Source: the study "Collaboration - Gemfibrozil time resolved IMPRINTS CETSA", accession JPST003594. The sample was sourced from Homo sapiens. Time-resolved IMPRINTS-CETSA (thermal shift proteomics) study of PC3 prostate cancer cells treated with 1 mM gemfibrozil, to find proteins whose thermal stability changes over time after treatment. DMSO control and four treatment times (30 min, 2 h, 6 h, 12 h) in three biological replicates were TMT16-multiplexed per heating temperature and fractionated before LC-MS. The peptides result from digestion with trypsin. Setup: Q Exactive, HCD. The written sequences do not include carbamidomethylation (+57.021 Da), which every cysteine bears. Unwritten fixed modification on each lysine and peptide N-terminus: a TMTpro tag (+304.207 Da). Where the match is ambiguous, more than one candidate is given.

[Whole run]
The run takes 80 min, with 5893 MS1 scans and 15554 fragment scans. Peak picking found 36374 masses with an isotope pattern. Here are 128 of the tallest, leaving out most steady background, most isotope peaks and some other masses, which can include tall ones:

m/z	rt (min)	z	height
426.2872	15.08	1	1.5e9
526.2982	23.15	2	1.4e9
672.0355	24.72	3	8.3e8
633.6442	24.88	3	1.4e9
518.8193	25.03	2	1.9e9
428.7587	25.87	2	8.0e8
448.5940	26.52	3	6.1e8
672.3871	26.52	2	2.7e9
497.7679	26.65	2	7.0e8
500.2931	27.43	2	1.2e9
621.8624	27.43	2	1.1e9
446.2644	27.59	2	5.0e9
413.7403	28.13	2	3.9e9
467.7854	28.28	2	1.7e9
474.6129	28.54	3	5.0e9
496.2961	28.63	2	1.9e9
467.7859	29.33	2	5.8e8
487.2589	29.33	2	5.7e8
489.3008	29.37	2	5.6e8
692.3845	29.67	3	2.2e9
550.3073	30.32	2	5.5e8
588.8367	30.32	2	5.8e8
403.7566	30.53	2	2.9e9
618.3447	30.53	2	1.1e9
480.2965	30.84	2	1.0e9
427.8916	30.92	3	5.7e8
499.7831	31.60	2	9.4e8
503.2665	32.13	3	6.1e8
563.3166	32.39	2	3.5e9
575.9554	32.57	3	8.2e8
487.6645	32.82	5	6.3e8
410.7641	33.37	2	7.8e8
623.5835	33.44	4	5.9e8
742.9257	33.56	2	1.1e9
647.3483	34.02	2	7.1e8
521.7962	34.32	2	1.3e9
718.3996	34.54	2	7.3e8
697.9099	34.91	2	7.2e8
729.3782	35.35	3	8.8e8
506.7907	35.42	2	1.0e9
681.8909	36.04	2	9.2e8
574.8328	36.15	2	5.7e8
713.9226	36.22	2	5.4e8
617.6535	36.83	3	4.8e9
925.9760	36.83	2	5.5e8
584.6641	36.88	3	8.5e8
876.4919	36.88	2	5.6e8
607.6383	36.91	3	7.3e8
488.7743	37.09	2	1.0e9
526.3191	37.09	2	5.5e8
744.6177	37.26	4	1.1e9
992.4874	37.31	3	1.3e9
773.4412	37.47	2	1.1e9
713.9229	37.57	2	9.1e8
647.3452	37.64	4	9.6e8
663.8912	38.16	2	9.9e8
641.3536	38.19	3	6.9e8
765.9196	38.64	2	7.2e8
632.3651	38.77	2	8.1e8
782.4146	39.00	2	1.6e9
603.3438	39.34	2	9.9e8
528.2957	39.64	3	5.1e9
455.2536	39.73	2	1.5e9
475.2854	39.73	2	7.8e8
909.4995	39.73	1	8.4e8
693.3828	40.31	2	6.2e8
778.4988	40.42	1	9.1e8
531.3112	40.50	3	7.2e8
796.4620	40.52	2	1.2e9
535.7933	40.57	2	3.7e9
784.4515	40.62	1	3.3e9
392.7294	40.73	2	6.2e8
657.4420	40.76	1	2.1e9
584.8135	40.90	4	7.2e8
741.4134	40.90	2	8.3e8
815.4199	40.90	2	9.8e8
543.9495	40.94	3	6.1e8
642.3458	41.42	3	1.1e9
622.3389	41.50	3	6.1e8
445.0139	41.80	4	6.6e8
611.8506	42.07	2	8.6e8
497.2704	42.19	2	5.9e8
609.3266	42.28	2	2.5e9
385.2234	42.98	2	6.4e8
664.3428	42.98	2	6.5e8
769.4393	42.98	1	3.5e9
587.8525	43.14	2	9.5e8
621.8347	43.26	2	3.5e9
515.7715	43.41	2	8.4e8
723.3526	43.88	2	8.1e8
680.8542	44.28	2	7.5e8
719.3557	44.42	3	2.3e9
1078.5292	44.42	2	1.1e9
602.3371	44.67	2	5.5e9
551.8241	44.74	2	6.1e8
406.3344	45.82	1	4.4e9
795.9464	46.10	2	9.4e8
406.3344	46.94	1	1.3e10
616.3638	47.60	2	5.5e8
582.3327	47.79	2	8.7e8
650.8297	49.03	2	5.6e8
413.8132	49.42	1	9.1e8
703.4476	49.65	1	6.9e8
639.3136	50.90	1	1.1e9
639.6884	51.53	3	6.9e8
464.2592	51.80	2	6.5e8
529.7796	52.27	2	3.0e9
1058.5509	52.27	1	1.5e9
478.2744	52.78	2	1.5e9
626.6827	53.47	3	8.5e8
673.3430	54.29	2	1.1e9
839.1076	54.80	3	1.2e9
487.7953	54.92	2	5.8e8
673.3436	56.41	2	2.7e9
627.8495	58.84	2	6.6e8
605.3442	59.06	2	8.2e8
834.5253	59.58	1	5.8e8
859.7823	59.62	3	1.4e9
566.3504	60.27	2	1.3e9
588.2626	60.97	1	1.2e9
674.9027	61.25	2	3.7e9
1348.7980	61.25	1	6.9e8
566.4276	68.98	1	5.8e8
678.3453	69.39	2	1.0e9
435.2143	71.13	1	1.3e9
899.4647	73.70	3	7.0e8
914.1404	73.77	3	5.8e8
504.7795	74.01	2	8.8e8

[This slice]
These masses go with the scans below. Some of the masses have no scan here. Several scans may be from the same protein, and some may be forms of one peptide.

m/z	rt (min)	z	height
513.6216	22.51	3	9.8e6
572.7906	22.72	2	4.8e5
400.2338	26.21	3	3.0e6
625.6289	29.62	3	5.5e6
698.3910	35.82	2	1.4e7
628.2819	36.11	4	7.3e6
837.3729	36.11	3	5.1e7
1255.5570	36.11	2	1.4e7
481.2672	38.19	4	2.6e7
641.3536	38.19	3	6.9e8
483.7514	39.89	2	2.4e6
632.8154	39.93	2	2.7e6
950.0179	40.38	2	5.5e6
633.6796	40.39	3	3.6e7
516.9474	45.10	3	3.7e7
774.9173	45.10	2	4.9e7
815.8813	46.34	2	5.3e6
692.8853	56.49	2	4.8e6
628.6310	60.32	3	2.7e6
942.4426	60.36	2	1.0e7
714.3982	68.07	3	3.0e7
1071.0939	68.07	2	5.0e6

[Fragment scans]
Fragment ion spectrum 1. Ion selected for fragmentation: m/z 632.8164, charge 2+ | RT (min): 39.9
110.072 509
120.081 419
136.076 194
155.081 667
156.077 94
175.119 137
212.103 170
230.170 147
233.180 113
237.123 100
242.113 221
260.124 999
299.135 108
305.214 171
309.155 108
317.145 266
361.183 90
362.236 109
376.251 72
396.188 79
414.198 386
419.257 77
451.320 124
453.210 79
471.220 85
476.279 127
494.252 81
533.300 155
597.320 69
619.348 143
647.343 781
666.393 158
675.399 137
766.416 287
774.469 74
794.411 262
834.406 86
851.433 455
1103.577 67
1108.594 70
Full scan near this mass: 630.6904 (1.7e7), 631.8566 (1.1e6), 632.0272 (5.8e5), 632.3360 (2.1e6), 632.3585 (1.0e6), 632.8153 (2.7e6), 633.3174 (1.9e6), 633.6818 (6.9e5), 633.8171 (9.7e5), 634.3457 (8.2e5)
Peptide call: GGGGNFGPGPGS
P(correct): 99%
Protein: Heterogeneous nuclear ribonucleoproteins A2/B1 (HNRNPA2B1, P22626)
Ions assigned: 260.124 y3 | 317.145 y4 | 414.198 y5 | 471.220 y6 | 362.236 b1 | 419.257 b2 | 476.279 b3 | 533.300 b4 | 647.343 b5 | 794.411 b6 | 851.433 b7 | 242.113 y3-H2O | 299.135 y4-H2O | 396.188 y5-H2O | 453.210 y6-H2O | 834.406 b7-NH3 | 619.348 a5 | 766.416 a6 | 155.081 internal GP | 212.103 internal GPG | 309.155 internal GPGP | 120.081 imm(F) | 305.214 whole tag

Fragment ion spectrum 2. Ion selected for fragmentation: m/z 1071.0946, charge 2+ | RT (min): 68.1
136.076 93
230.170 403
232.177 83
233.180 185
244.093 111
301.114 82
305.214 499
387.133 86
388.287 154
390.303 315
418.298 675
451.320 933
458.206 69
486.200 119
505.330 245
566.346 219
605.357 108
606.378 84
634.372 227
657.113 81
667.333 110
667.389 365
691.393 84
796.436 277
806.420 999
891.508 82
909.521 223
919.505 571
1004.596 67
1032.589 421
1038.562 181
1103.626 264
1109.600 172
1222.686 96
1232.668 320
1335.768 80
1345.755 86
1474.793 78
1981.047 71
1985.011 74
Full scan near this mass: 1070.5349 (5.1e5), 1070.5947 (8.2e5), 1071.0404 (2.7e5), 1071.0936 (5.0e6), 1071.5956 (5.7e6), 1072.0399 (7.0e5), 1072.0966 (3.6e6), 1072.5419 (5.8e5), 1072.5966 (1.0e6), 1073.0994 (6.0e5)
Peptide call: LSEGDLLAEIETDK
P(correct): 99%
Protein: Dihydrolipoyllysine-residue acetyltransferase component of pyruvate dehydrogenase complex, mitochondrial (DLAT, P10515)
Ions assigned: 451.320 y1 | 566.346 y2 | 667.389 y3 | 796.436 y4 | 909.521 y5 | 1038.562 y6 | 1109.600 y7 | 1222.686 y8 | 1335.768 y9 | 418.298 b1 | 505.330 b2 | 634.372 b3 | 691.393 b4 | 806.420 b5 | 919.505 b6 | 1032.589 b7 | 1103.626 b8 | 1232.668 b9 | 1345.755 b10 | 1474.793 b11 | 891.508 y5-H2O | 390.303 a1 | 606.378 a3 | 1004.596 a7 | 305.214 whole tag

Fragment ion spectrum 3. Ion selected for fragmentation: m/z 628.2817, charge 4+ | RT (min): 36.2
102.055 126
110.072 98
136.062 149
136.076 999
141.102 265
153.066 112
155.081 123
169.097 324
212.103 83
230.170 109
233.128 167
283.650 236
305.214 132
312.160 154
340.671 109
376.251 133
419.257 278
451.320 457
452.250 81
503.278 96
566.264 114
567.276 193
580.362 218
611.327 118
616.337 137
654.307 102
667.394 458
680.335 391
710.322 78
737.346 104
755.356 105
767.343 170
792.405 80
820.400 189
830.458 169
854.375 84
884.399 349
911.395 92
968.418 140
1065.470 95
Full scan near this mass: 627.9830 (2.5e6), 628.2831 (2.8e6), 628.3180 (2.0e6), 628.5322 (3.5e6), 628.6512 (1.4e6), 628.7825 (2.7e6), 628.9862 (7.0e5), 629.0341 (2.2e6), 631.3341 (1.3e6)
Peptide call: NM[Oxidation]GGPYGGGNYGPGGSGGSGGYGGR
P(correct): 90%
Protein: Heterogeneous nuclear ribonucleoproteins A2/B1 (HNRNPA2B1, P22626)
Ions assigned: 566.264 y6 | 710.322 y8 | 767.343 y9 | 854.375 y10 | 911.395 y11 | 968.418 y12 | 1065.470 y13 | 419.257 b1 | 680.335 b4 | 616.337 b4-CH4SO | 212.103 internal GGP | 136.076 imm(Y) | 305.214 whole tag

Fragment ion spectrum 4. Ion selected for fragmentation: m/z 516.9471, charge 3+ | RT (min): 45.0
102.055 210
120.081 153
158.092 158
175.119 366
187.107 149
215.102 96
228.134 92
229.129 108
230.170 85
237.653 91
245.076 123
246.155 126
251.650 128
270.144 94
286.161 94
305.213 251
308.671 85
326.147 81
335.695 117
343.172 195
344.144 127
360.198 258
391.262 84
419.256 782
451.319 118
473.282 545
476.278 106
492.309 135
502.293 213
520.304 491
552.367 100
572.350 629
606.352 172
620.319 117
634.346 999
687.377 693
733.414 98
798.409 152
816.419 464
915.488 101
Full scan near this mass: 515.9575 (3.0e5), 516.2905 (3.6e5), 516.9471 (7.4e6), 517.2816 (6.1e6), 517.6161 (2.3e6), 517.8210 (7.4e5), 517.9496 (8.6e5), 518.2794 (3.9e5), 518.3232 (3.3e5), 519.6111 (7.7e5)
Peptide call: NTNVEDVLNAR
P(correct): 99%
Protein: Coiled-coil domain-containing protein 43 (CCDC43, Q96MW1)
Ions assigned: 175.119 y1 | 246.155 y2 | 360.198 y3 | 473.282 y4 | 572.350 y5 | 687.377 y6 | 816.419 y7 | 915.488 y8 | 419.256 b1 | 520.304 b2 | 634.346 b3 | 733.414 b4 | 158.092 y1-NH3 | 229.129 y2-NH3 | 343.172 y3-NH3 | 798.409 y7-H2O | 502.293 b2-H2O | 391.262 a1 | 492.309 a2 | 606.352 a3 | 187.107 internal DV-CO | 215.102 internal DV | 228.134 internal LN | 245.076 internal ED | 344.144 internal VED | 102.055 imm(E) | 305.213 whole tag

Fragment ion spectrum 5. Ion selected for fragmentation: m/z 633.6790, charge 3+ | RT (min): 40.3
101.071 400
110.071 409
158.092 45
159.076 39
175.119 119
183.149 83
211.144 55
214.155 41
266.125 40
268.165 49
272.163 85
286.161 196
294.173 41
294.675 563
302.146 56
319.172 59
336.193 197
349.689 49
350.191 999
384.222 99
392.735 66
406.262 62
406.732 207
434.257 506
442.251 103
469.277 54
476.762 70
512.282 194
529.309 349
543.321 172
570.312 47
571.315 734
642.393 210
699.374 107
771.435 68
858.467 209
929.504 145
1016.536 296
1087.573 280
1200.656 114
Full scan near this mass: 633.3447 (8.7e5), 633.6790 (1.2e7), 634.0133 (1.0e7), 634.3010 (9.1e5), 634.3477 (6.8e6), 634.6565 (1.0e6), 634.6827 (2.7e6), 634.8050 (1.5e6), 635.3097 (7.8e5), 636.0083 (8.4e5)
Peptide call: EHQLASASELPLGSR
P(correct): 99%
Protein: Protein ZNRD2 (ZNRD2, O60232)
Ions assigned: 175.119 y1 | 319.172 y3 | 529.309 y5 | 642.393 y6 | 771.435 y7 | 858.467 y8 | 929.504 y9 | 1016.536 y10 | 1087.573 y11 | 1200.656 y12 | 434.257 b1 | 571.315 b2 | 286.161 b2^2+ | 699.374 b3 | 350.191 b3^2+ | 406.732 b4^2+ | 442.251 b5^2+ | 158.092 y1-NH3 | 302.146 y3-NH3 | 512.282 y5-NH3 | 476.762 b6-H2O^2+ | 406.262 a1 | 543.321 a2 | 159.076 internal AS | 183.149 internal LP-CO | 211.144 internal LP | 266.125 internal HQ | 268.165 internal PLG | 101.071 imm(Q) | 110.071 imm(H)

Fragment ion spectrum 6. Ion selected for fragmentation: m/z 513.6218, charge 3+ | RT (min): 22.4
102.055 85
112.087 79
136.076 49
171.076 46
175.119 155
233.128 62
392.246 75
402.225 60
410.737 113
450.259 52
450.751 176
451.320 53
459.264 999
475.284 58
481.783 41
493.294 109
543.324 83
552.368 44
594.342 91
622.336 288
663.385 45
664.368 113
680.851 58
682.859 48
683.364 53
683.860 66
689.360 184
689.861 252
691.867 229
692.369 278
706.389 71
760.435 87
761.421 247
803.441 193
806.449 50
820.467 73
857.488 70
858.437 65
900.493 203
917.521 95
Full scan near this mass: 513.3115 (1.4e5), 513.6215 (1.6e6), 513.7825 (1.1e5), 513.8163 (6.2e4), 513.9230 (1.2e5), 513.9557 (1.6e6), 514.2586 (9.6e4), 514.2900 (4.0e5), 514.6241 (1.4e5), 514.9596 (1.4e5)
Peptide call: STREM[Oxidation]YK
P(correct): 45%
Could also be: another sequence or form, 55%
Protein: Microtubule cross-linking factor 1 (MTCL1, Q9Y4B5), if the peptide is right
Ions assigned: 451.320 y1 | 761.421 y3 | 392.246 b1 | 493.294 b2 | 475.284 b2-H2O | 760.435 b4-H2O | 102.055 imm(E) | 112.087 imm(R-NH3) | 136.076 imm(Y)

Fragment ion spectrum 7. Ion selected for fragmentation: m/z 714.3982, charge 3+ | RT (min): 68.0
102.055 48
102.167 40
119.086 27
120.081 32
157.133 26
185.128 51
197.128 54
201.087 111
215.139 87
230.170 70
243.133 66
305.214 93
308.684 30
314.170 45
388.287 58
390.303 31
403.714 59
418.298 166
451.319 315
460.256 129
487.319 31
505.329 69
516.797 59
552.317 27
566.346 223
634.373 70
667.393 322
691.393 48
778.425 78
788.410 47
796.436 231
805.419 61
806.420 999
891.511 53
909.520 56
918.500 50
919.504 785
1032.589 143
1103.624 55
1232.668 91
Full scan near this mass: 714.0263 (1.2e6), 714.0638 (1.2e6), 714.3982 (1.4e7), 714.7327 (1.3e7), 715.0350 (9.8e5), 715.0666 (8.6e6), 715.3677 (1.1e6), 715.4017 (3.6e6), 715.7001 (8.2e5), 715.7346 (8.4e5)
The same neutral mass as scan 2, at another charge and at about the same time. Shared peaks include scan 2's b7, b8, b9, y1, y2, y3, y4 and y5.
Peptide call: LSEGDLLAEIETDK
P(correct): 99%
Protein: Dihydrolipoyllysine-residue acetyltransferase component of pyruvate dehydrogenase complex, mitochondrial (DLAT, P10515)
Ions assigned: 451.319 y1 | 566.346 y2 | 667.393 y3 | 796.436 y4 | 909.520 y5 | 418.298 b1 | 505.329 b2 | 634.373 b3 | 691.393 b4 | 806.420 b5 | 919.504 b6 | 1032.589 b7 | 1103.624 b8 | 1232.668 b9 | 778.425 y4-H2O | 891.511 y5-H2O | 487.319 b2-H2O | 788.410 b5-H2O | 390.303 a1 | 157.133 internal LA-CO | 185.128 internal LA | 201.087 internal AE | 215.139 internal EI-CO | 243.133 internal EI | 314.170 internal LAE | 102.055 imm(E) | 305.214 whole tag

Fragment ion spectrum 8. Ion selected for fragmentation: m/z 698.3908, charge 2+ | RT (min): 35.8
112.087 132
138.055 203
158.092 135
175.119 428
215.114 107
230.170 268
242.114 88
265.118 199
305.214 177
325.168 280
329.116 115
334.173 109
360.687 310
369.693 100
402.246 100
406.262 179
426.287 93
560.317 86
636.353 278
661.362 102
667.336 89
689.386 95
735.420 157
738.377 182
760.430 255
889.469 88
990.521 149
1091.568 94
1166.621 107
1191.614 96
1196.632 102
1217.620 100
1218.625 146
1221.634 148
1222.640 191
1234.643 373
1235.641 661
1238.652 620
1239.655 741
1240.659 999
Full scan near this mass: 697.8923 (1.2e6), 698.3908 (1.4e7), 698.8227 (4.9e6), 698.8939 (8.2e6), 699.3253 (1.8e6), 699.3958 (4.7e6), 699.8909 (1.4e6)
Peptide call: TTEVTGTGLGR
P(correct): 99%
Protein: Protein ELYS (AHCTF1, Q8WYP5)
Ions assigned: 175.119 y1 | 402.246 y4 | 560.317 y6 | 661.362 y7 | 760.430 y8 | 889.469 y9 | 990.521 y10 | 406.262 b1 | 636.353 b3 | 735.420 b4 | 158.092 y1-NH3 | 215.114 y2-NH3 | 689.386 parent-H2O^2+ | 112.087 imm(R-NH3) | 305.214 whole tag

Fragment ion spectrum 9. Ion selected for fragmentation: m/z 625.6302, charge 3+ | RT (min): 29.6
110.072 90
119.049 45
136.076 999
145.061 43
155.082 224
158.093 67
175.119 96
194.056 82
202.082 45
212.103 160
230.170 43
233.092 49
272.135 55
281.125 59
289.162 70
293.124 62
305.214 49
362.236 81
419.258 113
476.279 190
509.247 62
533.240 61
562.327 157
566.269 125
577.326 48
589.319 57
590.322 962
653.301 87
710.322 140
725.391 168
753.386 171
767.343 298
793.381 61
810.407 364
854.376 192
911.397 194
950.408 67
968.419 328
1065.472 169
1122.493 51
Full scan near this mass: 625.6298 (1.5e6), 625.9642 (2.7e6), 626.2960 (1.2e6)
Against scan 3, this peptide measures about 635.23 Da lighter. Recurring here: that scan's y6, y8, y9, y10, y11, y12 and y13.
Peptide call: GGGNYGPGGSGGSGGYGGR
P(correct): 99%
Protein: Heterogeneous nuclear ribonucleoproteins A2/B1 (HNRNPA2B1, P22626)
Ions assigned: 175.119 y1 | 289.162 y3 | 509.247 y5 | 566.269 y6 | 653.301 y7 | 710.322 y8 | 767.343 y9 | 854.376 y10 | 911.397 y11 | 968.419 y12 | 1065.472 y13 | 533.240 y13^2+ | 1122.493 y14 | 362.236 b1 | 419.258 b2 | 476.279 b3 | 590.322 b4 | 753.386 b5 | 810.407 b6 | 158.093 y1-NH3 | 272.135 y3-NH3 | 950.408 y12-H2O | 793.381 b6-NH3 | 562.327 a4 | 725.391 a5 | 145.061 internal GS | 155.082 internal GP | 202.082 internal GGS | 212.103 internal GPG | 136.076 imm(Y) | 305.214 whole tag

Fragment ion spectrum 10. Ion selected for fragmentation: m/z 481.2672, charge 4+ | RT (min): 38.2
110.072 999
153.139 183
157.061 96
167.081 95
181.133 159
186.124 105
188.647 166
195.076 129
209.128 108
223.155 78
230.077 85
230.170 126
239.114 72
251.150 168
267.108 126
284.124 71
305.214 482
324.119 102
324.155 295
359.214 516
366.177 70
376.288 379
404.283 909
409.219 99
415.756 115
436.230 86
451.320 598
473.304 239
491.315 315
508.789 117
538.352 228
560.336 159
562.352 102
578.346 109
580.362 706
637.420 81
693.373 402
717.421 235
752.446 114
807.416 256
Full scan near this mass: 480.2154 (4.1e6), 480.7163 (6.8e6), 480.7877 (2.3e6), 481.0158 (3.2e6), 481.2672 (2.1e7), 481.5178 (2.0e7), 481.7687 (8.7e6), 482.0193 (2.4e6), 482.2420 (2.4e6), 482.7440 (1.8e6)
Peptide call: VSSDNVADLHEK
P(correct): 99%
Protein: Proteasome subunit beta type-5 (PSMB5, P28074)
Ions assigned: 451.320 y1 | 580.362 y2 | 717.421 y3 | 359.214 y3^2+ | 415.756 y4^2+ | 508.789 y6^2+ | 404.283 b1 | 491.315 b2 | 578.346 b3 | 693.373 b4 | 807.416 b5 | 562.352 y2-H2O | 473.304 b2-H2O | 560.336 b3-H2O | 376.288 a1 | 223.155 internal LH-CO | 230.077 internal DN | 239.114 internal HE-CO | 251.150 internal LH | 267.108 internal HE | 366.177 internal DLH | 110.072 imm(H) | 305.214 whole tag

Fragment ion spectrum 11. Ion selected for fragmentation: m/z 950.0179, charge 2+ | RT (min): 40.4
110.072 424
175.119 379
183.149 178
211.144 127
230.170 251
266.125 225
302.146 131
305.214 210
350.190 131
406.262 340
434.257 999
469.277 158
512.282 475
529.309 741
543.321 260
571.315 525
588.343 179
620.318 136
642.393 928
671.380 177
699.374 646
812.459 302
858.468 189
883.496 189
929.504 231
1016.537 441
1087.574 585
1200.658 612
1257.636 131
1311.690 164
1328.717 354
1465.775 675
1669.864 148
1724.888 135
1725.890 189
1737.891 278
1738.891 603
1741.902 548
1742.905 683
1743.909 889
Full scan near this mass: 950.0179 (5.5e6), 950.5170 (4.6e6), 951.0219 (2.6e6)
Same neutral mass as scan 5, in a different charge state and at about the same time. Shared peaks include scan 5's y1, y5, y6, y8, y9, y10, y11 and y12.
Peptide call: EHQLASASELPLGSR
P(correct): 99%
Protein: Protein ZNRD2 (ZNRD2, O60232)
Ions assigned: 175.119 y1 | 529.309 y5 | 642.393 y6 | 858.468 y8 | 929.504 y9 | 1016.537 y10 | 1087.574 y11 | 1200.658 y12 | 1328.717 y13 | 1465.775 y14 | 434.257 b1 | 571.315 b2 | 699.374 b3 | 812.459 b4 | 883.496 b5 | 1257.636 b9 | 302.146 y3-NH3 | 512.282 y5-NH3 | 1311.690 y13-NH3 | 620.318 b9-H2O^2+ | 406.262 a1 | 543.321 a2 | 671.380 a3 | 183.149 internal LP-CO | 211.144 internal LP | 266.125 internal HQ | 110.072 imm(H) | 305.214 whole tag

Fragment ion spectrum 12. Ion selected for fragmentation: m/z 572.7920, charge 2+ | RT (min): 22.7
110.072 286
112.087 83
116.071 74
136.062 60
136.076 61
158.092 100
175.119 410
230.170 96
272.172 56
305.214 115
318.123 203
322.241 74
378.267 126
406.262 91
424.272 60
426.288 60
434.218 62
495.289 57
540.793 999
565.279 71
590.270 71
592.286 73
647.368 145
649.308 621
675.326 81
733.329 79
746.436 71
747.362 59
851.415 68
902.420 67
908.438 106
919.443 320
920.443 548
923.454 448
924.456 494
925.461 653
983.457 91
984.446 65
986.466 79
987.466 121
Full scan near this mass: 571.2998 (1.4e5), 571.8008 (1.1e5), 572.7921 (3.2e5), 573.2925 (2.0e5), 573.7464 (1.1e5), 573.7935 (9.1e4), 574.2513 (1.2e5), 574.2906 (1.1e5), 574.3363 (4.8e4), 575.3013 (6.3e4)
Peptide call: TM[Oxidation]ASVCR
P(correct): 65%
Could also be: another sequence or form, 35%
Protein: CYFIP-related Rac1 interactor B (CYRIB, Q9NUQ9), if the peptide is right
Ions assigned: 175.119 y1 | 434.218 y3 | 592.286 y5 | 406.262 b1 | 158.092 y1-NH3 | 318.123 y2-NH3 | 675.326 y6-CH4SO | 647.368 b4-CH4SO | 746.436 b5-CH4SO | 378.267 a1 | 540.793 parent-CH4SO^2+ | 112.087 imm(R-NH3) | 305.214 whole tag

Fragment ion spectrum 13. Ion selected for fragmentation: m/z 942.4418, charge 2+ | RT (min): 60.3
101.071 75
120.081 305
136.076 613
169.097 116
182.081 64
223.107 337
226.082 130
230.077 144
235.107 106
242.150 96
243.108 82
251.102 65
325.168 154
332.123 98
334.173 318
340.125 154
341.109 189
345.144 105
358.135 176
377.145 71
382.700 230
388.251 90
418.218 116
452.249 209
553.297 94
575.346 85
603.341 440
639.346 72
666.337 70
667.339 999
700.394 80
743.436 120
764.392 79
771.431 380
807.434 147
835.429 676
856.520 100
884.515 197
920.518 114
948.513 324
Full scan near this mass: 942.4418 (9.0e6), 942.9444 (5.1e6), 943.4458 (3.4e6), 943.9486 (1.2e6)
Peptide call: M[Oxidation]TNPAIQNDFSYY
P(correct): 99%
Protein: CYFIP-related Rac1 interactor B (CYRIB, Q9NUQ9)
Ions assigned: 182.081 y1 | 345.144 y2 | 452.249 b1 | 553.297 b2 | 667.339 b3 | 764.392 b4 | 835.429 b5 | 948.513 b6 | 603.341 b3-CH4SO | 700.394 b4-CH4SO | 771.431 b5-CH4SO | 884.515 b6-CH4SO | 639.346 a3 | 807.434 a5 | 920.518 a6 | 169.097 internal PA | 223.107 internal SY-CO | 230.077 internal ND | 235.107 internal FS | 242.150 internal IQ | 243.108 internal QN | 251.102 internal SY | 358.135 internal QND | 377.145 internal NDF | 101.071 imm(Q) | 120.081 imm(F) | 136.076 imm(Y)

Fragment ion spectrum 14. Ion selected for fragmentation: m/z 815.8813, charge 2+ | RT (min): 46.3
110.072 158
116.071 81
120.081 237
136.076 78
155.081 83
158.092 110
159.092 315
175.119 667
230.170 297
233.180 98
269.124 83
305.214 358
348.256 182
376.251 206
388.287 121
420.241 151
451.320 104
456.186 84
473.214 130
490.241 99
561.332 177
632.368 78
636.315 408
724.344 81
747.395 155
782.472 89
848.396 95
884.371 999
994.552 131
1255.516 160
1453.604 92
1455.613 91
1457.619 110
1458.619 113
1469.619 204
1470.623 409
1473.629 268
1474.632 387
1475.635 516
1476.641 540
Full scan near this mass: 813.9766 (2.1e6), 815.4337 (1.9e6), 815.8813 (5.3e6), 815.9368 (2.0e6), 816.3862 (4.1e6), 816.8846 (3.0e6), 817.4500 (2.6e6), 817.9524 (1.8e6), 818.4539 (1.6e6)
Peptide call: AGGAADCSFWER
P(correct): 99%
Protein: Proteasome subunit beta type-5 (PSMB5, P28074)
Ions assigned: 175.119 y1 | 490.241 y3 | 724.344 y5 | 884.371 y6 | 1255.516 y11 | 376.251 b1 | 561.332 b4 | 632.368 b5 | 747.395 b6 | 158.092 y1-NH3 | 473.214 y3-NH3 | 348.256 a1 | 120.081 imm(F) | 159.092 imm(W) | 305.214 whole tag

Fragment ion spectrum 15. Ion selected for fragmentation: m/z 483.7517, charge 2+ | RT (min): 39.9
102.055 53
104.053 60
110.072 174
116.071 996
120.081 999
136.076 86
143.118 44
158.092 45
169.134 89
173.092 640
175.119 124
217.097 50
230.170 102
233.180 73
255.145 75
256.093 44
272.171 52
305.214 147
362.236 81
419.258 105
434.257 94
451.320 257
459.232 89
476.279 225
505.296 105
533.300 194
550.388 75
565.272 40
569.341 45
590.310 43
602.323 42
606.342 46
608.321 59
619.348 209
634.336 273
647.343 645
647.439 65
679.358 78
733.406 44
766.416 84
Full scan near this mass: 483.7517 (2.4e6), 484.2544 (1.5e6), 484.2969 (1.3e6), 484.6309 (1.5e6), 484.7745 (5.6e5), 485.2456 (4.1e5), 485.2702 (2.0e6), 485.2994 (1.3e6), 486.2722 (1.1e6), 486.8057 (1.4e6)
Against scan 1, this peptide measures about 298.13 Da lighter. The peaks in common include scan 1's b1, b2, b3, b4 and b5. Shifted by that mass: scan 1's y5 to 116.071 (y1 here), y6 to 173.092 (y2 here).
Peptide call: GGGGNFGP
P(correct): 99%
Protein: Heterogeneous nuclear ribonucleoproteins A2/B1 (HNRNPA2B1, P22626)
Ions assigned: 116.071 y1 | 173.092 y2 | 362.236 b1 | 419.258 b2 | 476.279 b3 | 533.300 b4 | 647.343 b5 | 619.348 a5 | 120.081 imm(F) | 305.214 whole tag

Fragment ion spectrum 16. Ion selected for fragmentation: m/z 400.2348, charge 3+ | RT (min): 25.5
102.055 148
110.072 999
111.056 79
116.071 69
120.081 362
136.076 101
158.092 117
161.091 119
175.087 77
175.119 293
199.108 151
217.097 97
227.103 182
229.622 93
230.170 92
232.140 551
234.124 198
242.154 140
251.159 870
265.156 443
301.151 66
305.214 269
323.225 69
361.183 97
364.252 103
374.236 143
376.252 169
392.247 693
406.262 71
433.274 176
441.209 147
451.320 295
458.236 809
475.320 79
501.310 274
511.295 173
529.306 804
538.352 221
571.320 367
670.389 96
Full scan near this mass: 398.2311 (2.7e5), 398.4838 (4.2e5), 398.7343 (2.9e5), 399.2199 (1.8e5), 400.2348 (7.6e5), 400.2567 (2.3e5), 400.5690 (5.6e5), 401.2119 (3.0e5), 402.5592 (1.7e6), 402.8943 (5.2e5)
Peptide call: SHVLPEGR
P(correct): 99%
Protein: Interferon regulatory factor 2-binding protein 1 (IRF2BP1, Q8IU81)
Ions assigned: 175.119 y1 | 232.140 y2 | 361.183 y3 | 458.236 y4 | 229.622 y4^2+ | 571.320 y5 | 670.389 y6 | 392.247 b1 | 529.306 b2 | 265.156 b2^2+ | 158.092 y1-NH3 | 441.209 y4-NH3 | 511.295 b2-H2O | 364.252 a1 | 501.310 a2 | 199.108 internal PE-CO | 227.103 internal PE | 102.055 imm(E) | 110.072 imm(H) | 305.214 whole tag

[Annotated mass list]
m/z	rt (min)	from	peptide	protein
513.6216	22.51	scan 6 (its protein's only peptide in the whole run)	STREM[Oxidation]YK (only a guess)	MTCL1, if the peptide is right (rests on one peptide)
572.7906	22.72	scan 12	TM[Oxidation]ASVCR (uncertain)	CYRIB, if the peptide is right
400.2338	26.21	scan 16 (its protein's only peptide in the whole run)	SHVLPEGR	IRF2BP1 (rests on one peptide)
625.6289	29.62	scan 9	GGGNYGPGGSGGSGGYGGR	HNRNPA2B1
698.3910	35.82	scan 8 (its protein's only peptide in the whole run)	TTEVTGTGLGR	AHCTF1 (rests on one peptide)
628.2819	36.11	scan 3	NM[Oxidation]GGPYGGGNYGPGGSGGSGGYGGR	HNRNPA2B1
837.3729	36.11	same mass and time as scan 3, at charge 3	NM[Oxidation]GGPYGGGNYGPGGSGGSGGYGGR	HNRNPA2B1
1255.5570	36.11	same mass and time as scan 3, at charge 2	NM[Oxidation]GGPYGGGNYGPGGSGGSGGYGGR	HNRNPA2B1
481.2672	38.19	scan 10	VSSDNVADLHEK	PSMB5
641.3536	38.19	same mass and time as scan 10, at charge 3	VSSDNVADLHEK	PSMB5
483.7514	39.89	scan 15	GGGGNFGP	HNRNPA2B1
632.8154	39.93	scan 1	GGGGNFGPGPGS	HNRNPA2B1
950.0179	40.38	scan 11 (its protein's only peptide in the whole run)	EHQLASASELPLGSR	ZNRD2 (rests on one peptide)
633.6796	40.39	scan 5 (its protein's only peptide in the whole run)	EHQLASASELPLGSR	ZNRD2 (rests on one peptide)
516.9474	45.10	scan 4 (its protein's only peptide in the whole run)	NTNVEDVLNAR	CCDC43 (rests on one peptide)
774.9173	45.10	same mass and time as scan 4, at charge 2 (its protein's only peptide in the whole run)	NTNVEDVLNAR	CCDC43 (rests on one peptide)
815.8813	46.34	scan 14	AGGAADCSFWER	PSMB5
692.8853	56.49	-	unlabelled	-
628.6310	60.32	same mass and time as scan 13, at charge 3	M[Oxidation]TNPAIQNDFSYY	CYRIB
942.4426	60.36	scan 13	M[Oxidation]TNPAIQNDFSYY	CYRIB
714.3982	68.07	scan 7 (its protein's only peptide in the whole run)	LSEGDLLAEIETDK	DLAT (rests on one peptide)
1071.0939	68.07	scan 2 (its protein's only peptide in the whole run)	LSEGDLLAEIETDK	DLAT (rests on one peptide)

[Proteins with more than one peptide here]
- Scans 1, 3, 9 and 15: 4 peptides of Heterogeneous nuclear ribonucleoproteins A2/B1 (HNRNPA2B1, P22626). These scans cover residues 214-225 and 326-350 of its 353 residues.
- Scans 10 and 14: 2 peptides of Proteasome subunit beta type-5 (PSMB5, P28074). These scans cover residues 105-116 and 246-257 of its 263 residues.